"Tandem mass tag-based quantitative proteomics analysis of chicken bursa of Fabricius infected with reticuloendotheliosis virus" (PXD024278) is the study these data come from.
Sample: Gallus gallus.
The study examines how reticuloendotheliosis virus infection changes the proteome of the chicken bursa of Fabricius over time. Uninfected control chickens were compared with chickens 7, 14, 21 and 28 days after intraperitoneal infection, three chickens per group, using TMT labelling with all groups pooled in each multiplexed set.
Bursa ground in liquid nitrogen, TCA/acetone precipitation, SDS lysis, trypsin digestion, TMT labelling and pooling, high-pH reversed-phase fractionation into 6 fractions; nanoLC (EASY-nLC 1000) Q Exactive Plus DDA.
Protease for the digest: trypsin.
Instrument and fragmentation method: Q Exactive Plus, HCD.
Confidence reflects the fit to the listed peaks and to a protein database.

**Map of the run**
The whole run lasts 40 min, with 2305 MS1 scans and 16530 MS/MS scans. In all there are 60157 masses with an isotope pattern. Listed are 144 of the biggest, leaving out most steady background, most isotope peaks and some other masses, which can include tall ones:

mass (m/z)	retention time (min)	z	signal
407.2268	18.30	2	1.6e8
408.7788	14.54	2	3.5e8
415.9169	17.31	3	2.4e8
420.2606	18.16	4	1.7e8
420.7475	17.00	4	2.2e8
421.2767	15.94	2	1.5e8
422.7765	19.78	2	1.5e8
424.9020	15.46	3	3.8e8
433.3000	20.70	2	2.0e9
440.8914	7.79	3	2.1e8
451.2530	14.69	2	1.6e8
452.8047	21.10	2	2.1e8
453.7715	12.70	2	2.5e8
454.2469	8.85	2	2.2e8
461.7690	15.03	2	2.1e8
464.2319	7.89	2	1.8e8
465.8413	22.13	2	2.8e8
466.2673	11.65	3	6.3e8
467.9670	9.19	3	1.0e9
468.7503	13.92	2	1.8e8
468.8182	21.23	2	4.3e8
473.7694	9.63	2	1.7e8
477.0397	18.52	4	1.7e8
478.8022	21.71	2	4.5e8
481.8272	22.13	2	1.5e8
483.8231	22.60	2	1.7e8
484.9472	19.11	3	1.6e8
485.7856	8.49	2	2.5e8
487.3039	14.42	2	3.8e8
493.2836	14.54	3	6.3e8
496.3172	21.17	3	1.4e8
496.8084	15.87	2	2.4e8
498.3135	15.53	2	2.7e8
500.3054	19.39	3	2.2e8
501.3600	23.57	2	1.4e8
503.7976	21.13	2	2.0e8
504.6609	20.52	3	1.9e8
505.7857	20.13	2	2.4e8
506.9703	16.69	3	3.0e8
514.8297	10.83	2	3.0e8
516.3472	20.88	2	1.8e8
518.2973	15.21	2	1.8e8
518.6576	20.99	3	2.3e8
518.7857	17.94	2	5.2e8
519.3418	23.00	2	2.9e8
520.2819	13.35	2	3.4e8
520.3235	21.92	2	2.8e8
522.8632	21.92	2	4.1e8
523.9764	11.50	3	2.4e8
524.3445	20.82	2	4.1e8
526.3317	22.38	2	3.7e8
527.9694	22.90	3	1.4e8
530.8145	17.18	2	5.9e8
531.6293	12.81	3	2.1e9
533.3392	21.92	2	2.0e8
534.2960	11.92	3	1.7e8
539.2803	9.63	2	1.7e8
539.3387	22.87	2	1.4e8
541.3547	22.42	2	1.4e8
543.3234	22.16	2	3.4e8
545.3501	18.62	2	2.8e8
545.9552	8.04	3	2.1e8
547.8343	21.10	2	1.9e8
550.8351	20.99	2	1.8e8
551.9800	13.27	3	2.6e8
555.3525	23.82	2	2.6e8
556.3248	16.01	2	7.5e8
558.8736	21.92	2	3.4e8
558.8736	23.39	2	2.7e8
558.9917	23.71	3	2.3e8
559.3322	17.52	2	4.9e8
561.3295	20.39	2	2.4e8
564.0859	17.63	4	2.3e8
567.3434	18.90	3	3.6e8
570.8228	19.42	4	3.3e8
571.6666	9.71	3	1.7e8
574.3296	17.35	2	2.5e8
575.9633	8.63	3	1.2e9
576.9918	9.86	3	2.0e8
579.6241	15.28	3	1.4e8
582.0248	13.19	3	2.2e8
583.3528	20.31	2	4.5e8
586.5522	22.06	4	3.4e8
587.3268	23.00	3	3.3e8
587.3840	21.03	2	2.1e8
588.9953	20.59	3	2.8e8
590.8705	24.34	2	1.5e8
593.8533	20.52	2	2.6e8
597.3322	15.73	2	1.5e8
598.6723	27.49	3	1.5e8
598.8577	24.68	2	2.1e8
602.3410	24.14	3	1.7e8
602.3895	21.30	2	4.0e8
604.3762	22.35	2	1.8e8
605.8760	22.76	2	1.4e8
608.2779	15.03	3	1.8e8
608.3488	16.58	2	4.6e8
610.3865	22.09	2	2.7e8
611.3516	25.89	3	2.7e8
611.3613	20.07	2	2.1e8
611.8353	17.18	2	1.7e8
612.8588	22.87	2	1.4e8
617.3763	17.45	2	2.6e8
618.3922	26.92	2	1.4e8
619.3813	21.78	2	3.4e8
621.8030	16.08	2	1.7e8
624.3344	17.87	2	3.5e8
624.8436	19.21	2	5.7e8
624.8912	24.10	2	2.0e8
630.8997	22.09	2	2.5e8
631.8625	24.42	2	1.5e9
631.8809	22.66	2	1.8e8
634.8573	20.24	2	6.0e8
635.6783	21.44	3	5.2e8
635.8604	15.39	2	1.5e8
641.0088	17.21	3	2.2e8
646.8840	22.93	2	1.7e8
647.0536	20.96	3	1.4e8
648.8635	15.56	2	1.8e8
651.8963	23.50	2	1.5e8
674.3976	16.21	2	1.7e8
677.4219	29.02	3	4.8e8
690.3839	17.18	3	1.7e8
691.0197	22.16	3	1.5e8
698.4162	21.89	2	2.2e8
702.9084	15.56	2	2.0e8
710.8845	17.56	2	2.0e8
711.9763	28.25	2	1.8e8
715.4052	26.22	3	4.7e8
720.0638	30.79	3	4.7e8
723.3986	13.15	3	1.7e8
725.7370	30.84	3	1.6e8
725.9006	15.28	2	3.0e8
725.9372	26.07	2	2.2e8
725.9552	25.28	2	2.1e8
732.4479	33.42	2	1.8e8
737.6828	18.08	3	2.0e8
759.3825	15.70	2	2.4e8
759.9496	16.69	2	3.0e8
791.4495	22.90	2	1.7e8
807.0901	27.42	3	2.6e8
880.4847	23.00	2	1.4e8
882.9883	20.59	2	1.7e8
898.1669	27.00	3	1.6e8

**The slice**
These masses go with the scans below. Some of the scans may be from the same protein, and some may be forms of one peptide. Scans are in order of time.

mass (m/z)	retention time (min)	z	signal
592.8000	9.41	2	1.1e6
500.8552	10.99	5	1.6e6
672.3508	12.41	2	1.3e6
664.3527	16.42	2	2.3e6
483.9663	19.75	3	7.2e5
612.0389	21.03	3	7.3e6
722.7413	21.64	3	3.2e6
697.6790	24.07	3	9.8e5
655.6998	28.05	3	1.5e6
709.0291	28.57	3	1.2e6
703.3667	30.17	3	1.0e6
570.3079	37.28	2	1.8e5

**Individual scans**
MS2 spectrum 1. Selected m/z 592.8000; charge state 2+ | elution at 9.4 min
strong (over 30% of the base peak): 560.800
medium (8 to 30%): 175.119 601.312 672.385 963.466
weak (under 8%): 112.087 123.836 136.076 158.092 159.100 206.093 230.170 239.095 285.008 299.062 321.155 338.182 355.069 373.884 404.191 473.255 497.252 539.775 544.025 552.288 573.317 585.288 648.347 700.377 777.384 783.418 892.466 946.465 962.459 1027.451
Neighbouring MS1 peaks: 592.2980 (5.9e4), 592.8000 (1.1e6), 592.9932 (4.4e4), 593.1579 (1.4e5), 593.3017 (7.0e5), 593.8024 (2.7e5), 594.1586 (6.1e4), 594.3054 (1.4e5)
Ion assignments: y1 +R at 175.12, y2 +Y at 338.18, b2 +[+229.1629]-NE at 473.26, b3 +Q at 601.31, b4 +V at 700.38, y1-NH3 at 158.09, y2-NH3 at 321.16, y5-CH4SO at 648.35, y6-CH4SO at 777.38, b5-CH4SO at 783.42, a3 at 573.32, a4 at 672.39, prec-CH4SO++ at 560.80, imm(R-NH3) at 112.09, imm(Y) at 136.08, cleaved tag at 230.17
Likeliest peptide: [+229.1629]-NEQVM[+15.9949]YR
Estimated confidence: high
Other candidates: none found

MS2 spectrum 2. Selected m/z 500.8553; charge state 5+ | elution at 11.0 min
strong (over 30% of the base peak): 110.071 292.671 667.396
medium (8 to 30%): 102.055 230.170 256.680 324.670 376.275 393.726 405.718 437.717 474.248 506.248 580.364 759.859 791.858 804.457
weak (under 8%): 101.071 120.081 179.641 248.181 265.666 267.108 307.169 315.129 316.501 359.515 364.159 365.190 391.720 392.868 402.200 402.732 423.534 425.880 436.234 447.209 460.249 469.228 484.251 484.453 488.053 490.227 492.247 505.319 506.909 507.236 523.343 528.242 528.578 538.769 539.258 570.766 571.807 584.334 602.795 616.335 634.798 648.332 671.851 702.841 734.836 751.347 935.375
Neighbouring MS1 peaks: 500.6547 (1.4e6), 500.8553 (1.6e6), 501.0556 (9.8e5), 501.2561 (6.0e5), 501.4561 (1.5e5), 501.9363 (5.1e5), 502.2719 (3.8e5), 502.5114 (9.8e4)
Ion assignments: y1 +K[+229.1629] at 376.28, y2 +F at 523.34, y3 +G at 580.36, y4 +S at 667.40, y5 +H at 804.46, y5++ at 402.73, y9++ at 616.34, b3 +[+229.1629]-RM[+15.9949]D at 648.33, b3++ at 324.67, b5++ +PE at 437.72, b6++ +H at 506.25, b7++ +E at 570.77, b8++ +Q at 634.80, b8+++ at 423.53, b9+++ +A at 447.21, b10++ +E at 734.84, b10+++ at 490.23, b11++ +N at 791.86, b11+++ at 528.24, y5-H2O++ at 393.73, y8-H2O++ at 571.81, y10-NH3++ at 671.85, b3-CH4SO at 584.33, EH internal at 267.11, AEN internal at 315.13, PEH internal at 364.16, NIH internal at 365.19, imm(Q) at 101.07, imm(E) at 102.06, imm(H) at 110.07, imm(F) at 120.08, cleaved tag at 230.17, b11+++ iso1 at 528.58
Likeliest peptide: [+229.1629]-RM[+15.9949]DPEHEQAENIHSGFK[+229.1629] isolated at M+1
Estimated confidence: high
Other candidates: none found

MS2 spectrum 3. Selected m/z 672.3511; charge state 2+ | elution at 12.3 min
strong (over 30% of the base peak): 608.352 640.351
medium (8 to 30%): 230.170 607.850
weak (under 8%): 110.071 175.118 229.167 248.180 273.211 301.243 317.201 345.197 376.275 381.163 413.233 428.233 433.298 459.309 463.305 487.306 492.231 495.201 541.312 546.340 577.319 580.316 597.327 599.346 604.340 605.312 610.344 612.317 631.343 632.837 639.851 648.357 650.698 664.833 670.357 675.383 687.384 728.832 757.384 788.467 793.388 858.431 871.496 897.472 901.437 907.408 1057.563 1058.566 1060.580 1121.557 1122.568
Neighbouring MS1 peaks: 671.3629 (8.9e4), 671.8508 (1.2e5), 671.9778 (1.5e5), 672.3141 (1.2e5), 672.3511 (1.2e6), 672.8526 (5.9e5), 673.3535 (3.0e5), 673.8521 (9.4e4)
Ion assignments: y1 +K[+229.1629] at 376.28, y3 +SM[+15.9949] at 610.34, b1 +[+229.1629]-D at 345.20, b2 +M[+15.9949] at 492.23, b3 +I at 605.31, y2-CH4SO at 459.31, y3-CH4SO at 546.34, y4-CH4SO at 675.38, y5-CH4SO at 788.47, b2-CH4SO at 428.23, b4-CH4SO at 670.36, a1 at 317.20, a3 at 577.32, prec-CH4SO++ at 640.35, cleaved tag at 230.17
Likeliest peptide: [+229.1629]-DM[+15.9949]IESM[+15.9949]K[+229.1629]
Estimated confidence: fairly high
Other candidates: none found

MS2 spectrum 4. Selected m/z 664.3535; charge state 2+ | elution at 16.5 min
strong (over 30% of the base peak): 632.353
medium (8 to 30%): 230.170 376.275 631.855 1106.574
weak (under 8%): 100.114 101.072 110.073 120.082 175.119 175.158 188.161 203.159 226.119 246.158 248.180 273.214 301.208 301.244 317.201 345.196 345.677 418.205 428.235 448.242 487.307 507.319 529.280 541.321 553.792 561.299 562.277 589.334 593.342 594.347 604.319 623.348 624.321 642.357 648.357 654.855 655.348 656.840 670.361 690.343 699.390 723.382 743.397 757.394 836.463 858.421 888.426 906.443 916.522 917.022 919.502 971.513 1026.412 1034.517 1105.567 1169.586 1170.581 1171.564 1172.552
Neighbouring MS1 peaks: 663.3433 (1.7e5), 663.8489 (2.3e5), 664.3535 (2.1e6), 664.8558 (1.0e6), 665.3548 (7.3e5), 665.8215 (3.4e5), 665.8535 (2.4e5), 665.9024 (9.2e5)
Compared with scan 3, the neutral mass is about 16.00 Da lighter. The peaks in common include that scan's b1 and y1. Moved by the same mass: scan 3's y3 to 594.35.
Ion assignments: y1 +K[+229.1629] at 376.28, y2 +M at 507.32, y3 +S at 594.35, y4 +E at 723.38, y5 +I at 836.46, b1 +[+229.1629]-D at 345.20, b2-CH4SO at 428.24, b3-CH4SO at 541.32, b4-CH4SO at 670.36, b5-CH4SO at 757.39, b6-CH4SO at 888.43, a1 at 317.20, prec-CH4SO++ at 632.35, prec-H2O++ at 655.35, cleaved tag at 230.17
Likeliest peptide: [+229.1629]-DM[+15.9949]IESMK[+229.1629]
Estimated confidence: fairly high
Other candidates: none found

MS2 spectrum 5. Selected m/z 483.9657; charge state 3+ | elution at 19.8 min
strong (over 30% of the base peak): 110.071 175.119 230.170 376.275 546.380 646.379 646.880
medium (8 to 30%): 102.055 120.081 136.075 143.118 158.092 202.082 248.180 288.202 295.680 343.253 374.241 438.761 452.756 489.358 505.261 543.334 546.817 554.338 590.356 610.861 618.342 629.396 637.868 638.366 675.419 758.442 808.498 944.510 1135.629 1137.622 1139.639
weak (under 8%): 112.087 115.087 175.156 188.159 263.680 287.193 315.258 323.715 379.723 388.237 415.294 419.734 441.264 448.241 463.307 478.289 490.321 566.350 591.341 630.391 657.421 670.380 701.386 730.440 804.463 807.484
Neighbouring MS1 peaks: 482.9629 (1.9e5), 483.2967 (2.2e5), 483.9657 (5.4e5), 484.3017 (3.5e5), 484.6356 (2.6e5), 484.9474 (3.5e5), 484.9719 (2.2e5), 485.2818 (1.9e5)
Ion assignments: y1 +K[+229.1629] at 376.28, y2 +L at 489.36, y3 +G at 546.38, y4 +E at 675.42, y5 +E at 804.46, b1 +[+229.1629]-I at 343.25, b2 +F at 490.32, b3++ +R at 323.72, b4++ +E at 388.24, b5++ +E at 452.76, b3-NH3 at 629.40, b4-NH3 at 758.44, b4-NH3++ at 379.72, a1 at 315.26, prec-NH3+++ at 478.29, imm(E) at 102.06, imm(R-NH3) at 112.09, imm(F) at 120.08, cleaved tag at 230.17
Likeliest peptide: [+229.1629]-IFREEGLK[+229.1629]
Estimated confidence: high
Other candidates: none found

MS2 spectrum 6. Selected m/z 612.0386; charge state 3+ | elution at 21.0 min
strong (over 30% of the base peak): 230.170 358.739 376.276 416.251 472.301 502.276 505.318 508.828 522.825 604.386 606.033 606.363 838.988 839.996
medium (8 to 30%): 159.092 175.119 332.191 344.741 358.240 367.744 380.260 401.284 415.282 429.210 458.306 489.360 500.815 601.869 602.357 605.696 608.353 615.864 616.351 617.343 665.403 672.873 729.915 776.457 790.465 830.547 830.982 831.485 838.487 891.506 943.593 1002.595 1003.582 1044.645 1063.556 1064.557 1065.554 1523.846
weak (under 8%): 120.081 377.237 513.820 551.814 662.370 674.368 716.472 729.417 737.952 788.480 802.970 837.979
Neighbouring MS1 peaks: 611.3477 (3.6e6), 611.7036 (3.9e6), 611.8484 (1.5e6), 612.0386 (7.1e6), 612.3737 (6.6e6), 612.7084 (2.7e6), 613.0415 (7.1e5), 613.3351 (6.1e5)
Ion assignments: y1 +K[+229.1629] at 376.28, y2 +E at 505.32, y3 +V at 604.39, y4 +W at 790.47, y5 +T at 891.51, b2 +[+229.1629]-K[+229.1629]E at 716.47, b2++ at 358.74, b3++ +I at 415.28, b4 +N at 943.59, b4++ at 472.30, b5 +T at 1044.65, b5++ at 522.83, b6++ +W at 615.86, b7++ +V at 665.40, b8++ +E at 729.92, b5-H2O++ at 513.82, prec-H2O+++ at 606.03, prec-NH3+++ at 606.36, imm(W) at 159.09, cleaved tag at 230.17
Likeliest peptide: [+229.1629]-K[+229.1629]EINTWVEK[+229.1629]
Estimated confidence: high
Other candidates: none found

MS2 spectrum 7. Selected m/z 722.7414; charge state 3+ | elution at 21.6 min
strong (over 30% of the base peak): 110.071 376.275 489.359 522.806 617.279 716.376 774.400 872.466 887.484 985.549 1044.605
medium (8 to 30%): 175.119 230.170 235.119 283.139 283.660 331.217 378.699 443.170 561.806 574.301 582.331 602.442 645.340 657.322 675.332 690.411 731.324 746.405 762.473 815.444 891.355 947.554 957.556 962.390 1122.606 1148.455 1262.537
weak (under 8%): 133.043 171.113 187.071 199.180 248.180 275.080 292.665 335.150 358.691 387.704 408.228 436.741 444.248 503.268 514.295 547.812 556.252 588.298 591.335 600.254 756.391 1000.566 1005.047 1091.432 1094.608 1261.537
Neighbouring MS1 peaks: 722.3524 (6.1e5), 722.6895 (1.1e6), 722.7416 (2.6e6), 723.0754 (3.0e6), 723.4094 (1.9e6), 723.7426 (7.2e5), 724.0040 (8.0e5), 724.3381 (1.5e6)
Ion assignments: y1 +K[+229.1629] at 376.28, y2 +L at 489.36, y3 +I at 602.44, y4 +C[+57.0215] at 762.47, y6 +GQ at 947.55, y7 +P at 1044.61, y7++ at 522.81, y8++ +H at 591.34, b3 +[+229.1629]-GSE at 503.27, b4 +A at 574.30, b5 +A at 645.34, b6 +A at 716.38, b7 +V at 815.44, b8 +G at 872.47, b9 +L at 985.55, b10 +H at 1122.61, b10++ at 561.81, y7-NH3++ at 514.30, a9 at 957.56, a10 at 1094.61, AV internal at 171.11, HP internal at 235.12, PGQ internal at 283.14, PGQC[+57.0215] internal at 443.17, PGQC[+57.0215]I internal at 556.25, imm(H) at 110.07, imm(C(cam)) at 133.04, cleaved tag at 230.17
Likeliest peptide: [+229.1629]-GSEAAAVGLHPGQC[+57.0215]ILK[+229.1629]
Estimated confidence: high
Other candidates: none found

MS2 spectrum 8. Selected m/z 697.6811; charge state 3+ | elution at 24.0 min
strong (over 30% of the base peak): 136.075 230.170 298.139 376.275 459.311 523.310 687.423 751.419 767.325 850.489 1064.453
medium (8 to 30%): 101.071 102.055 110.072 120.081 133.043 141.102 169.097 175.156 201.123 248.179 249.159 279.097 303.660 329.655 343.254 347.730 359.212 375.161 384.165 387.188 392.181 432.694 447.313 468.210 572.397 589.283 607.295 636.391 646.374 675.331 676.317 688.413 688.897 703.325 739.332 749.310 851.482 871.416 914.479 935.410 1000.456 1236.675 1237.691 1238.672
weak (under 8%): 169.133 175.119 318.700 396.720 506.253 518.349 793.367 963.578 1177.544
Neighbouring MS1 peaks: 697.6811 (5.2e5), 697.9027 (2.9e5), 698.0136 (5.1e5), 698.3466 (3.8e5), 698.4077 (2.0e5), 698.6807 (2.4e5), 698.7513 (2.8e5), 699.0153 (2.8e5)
Ion assignments: y1 +K[+229.1629] at 376.28, y2 +M[+15.9949] at 523.31, y3 +I at 636.39, y3++ at 318.70, y4 +D at 751.42, y5 +Y at 914.48, b2 +[+229.1629]-M[+15.9949]E at 506.25, b3 +T at 607.30, b4 +C[+57.0215] at 767.33, b6 +PA at 935.41, b7 +E at 1064.45, b8 +L at 1177.54, y2-CH4SO at 459.31, y3-CH4SO at 572.40, y4-CH4SO at 687.42, y5-CH4SO at 850.49, b3-H2O at 589.28, b4-CH4SO at 703.33, b4-H2O at 749.31, b6-CH4SO at 871.42, b7-CH4SO at 1000.46, a4 at 739.33, PAE internal at 298.14, LYD internal at 392.18, imm(E) at 102.06, imm(C(cam)) at 133.04, imm(Y) at 136.08, cleaved tag at 230.17
Likeliest peptide: [+229.1629]-M[+15.9949]ETC[+57.0215]PAELYDIM[+15.9949]K[+229.1629]
Estimated confidence: high
Other candidates: none found

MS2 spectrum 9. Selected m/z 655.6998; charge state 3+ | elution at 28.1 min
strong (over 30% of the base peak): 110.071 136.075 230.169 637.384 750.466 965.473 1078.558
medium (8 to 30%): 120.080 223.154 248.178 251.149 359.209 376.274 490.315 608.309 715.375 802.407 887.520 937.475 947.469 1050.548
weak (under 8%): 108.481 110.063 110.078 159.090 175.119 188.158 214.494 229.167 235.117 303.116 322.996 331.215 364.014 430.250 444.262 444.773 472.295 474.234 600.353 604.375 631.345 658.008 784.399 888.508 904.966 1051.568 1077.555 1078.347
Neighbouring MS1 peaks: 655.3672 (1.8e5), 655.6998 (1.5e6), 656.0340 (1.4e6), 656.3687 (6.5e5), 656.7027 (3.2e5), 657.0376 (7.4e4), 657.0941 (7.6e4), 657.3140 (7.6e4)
Ion assignments: y1 +K[+229.1629] at 376.27, y2 +N at 490.32, y3 +F at 637.38, y4 +L at 750.47, y5 +H at 887.52, y5++ at 444.26, b1 +[+229.1629]-E at 359.21, b2 +I at 472.30, b3 +Q at 600.35, b4 +D at 715.38, b5 +S at 802.41, b6 +Y at 965.47, b7 +L at 1078.56, b8++ +H at 608.31, b5-H2O at 784.40, b6-H2O at 947.47, a1 at 331.22, a6 at 937.48, LH-CO internal at 223.15, LH internal at 251.15, imm(H) at 110.07, imm(F) at 120.08, imm(Y) at 136.08, cleaved tag at 230.17
Likeliest peptide: [+229.1629]-EIQDSYLHLFNK[+229.1629]
Estimated confidence: high
Other candidates: none found

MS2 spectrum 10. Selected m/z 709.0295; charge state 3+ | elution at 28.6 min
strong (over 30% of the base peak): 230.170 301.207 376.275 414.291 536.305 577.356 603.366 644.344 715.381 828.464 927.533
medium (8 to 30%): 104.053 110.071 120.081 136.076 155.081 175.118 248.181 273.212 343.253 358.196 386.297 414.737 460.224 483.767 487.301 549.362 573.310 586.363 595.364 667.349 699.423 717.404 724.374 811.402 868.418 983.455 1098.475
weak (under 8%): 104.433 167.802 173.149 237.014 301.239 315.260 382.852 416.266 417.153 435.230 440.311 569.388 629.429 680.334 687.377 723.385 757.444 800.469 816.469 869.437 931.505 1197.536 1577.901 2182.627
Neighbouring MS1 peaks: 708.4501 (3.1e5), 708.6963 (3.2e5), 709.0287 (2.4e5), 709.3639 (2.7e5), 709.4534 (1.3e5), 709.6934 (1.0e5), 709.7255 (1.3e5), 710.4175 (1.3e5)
Ion assignments: y1 +R at 175.12, y3 +LQ at 416.27, y4 +A at 487.30, y5 +V at 586.36, y6 +M at 717.40, y7 +V at 816.47, y8 +D at 931.51, b1 +[+229.1629]-I at 343.25, b2 +P at 440.31, b3 +Y at 603.37, b5 +PG at 757.44, a1 at 315.26, imm(M) at 104.05, imm(Y) at 136.08, cleaved tag at 230.17
Likeliest peptide: [+229.1629]-IPYPGM[+15.9949]SN[+0.9840]SDVMVALQR isolated at M+1
Estimated confidence: medium
Other candidates: [+229.1629]-IPYPGM[+15.9949]SNSDVMVALQR isolated at M+2 [very low]

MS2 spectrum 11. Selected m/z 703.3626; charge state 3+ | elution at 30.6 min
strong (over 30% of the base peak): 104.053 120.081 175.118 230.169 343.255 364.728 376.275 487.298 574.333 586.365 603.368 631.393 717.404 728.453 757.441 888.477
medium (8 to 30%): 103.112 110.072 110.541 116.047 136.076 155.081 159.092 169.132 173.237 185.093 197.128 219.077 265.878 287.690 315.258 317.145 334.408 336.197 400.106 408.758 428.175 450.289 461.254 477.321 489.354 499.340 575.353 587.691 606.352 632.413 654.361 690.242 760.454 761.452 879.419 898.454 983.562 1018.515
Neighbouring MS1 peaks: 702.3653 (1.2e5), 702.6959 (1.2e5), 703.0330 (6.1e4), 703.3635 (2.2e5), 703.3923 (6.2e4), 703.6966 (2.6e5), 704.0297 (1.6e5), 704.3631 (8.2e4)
Ion assignments: y1 +R at 175.12, y4 +ALQ at 487.30, y5 +V at 586.37, y6 +M at 717.40, b1 +[+229.1629]-I at 343.26, b3 +PY at 603.37, b5 +PG at 757.44, b6 +M at 888.48, a1 at 315.26, imm(M) at 104.05, imm(Y) at 136.08, cleaved tag at 230.17
Likeliest peptide: [+229.1629]-IPYPGMSN[+0.9840]SDVMVALQR
Estimated confidence: fairly high
Other candidates: none found

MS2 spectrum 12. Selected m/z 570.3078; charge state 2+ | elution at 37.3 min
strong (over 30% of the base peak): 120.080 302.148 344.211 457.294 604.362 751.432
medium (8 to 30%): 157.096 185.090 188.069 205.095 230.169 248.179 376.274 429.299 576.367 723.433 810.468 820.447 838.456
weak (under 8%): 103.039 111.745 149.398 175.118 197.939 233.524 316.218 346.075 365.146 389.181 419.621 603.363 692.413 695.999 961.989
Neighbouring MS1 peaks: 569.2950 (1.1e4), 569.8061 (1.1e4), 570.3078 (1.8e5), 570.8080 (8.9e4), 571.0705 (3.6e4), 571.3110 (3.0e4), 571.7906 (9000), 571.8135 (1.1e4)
Ion assignments: y1 +W at 205.10, y2 +P at 302.15, y3 +S at 389.18, b1 +[+229.1629]-N at 344.21, b2 +I at 457.29, b3 +F at 604.36, b4 +F at 751.43, b5 +S at 838.46, b5-H2O at 820.45, a1 at 316.22, a2 at 429.30, a3 at 576.37, a4 at 723.43, a5 at 810.47, SP-CO internal at 157.10, SP internal at 185.09, imm(F) at 120.08, cleaved tag at 230.17
Likeliest peptide: [+229.1629]-NIFFSPW
Estimated confidence: high
Other candidates: none found

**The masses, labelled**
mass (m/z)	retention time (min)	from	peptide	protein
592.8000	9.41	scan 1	[+229.1629]-NEQVM[+15.9949]YR	PREX1
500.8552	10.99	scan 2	[+229.1629]-RM[+15.9949]DPEHEQAENIHSGFK[+229.1629] isolated at M+1	SERPINB10
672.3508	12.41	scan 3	[+229.1629]-DM[+15.9949]IESM[+15.9949]K[+229.1629]	NNT
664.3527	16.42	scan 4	[+229.1629]-DM[+15.9949]IESMK[+229.1629]	NNT
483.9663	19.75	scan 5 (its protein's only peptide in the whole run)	[+229.1629]-IFREEGLK[+229.1629]	SLC25A30 (rests on one peptide)
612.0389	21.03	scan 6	[+229.1629]-K[+229.1629]EINTWVEK[+229.1629]	SERPINB10
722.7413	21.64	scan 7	[+229.1629]-GSEAAAVGLHPGQC[+57.0215]ILK[+229.1629]	PREX1
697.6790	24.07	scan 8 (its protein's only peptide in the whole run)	[+229.1629]-M[+15.9949]ETC[+57.0215]PAELYDIM[+15.9949]K[+229.1629]	LYN (rests on one peptide)
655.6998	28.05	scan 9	[+229.1629]-EIQDSYLHLFNK[+229.1629]	PREX1
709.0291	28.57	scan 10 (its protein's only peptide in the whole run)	[+229.1629]-IPYPGM[+15.9949]SN[+0.9840]SDVMVALQR isolated at M+1 (uncertain)	LYN (rests on one peptide)
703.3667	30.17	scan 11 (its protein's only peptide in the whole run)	[+229.1629]-IPYPGMSN[+0.9840]SDVMVALQR	LYN (rests on one peptide)
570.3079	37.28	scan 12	[+229.1629]-NIFFSPW	SERPINB10

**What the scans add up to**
- Scans 1, 7 and 9: 3 peptides of Phosphatidylinositol-3,4,5-trisphosphate dependent Rac exchange factor 1 (PREX1, A0A8V0ZX63). These scans cover residues 468-474, 718-734 and 1067-1078 of its 1656 residues.
- Scans 2, 6 and 12: 3 peptides of Heterochromatin-associated protein MENT (SERPINB10, O73790). These scans cover residues 27-33, 83-99 and 158-166 of its 410 residues.
- Scans 8, 10 and 11: 2 peptides of Tyrosine-protein kinase (LYN, A0A8V0XKJ7). These scans cover residues 477-493 and 500-512 of its 547 residues.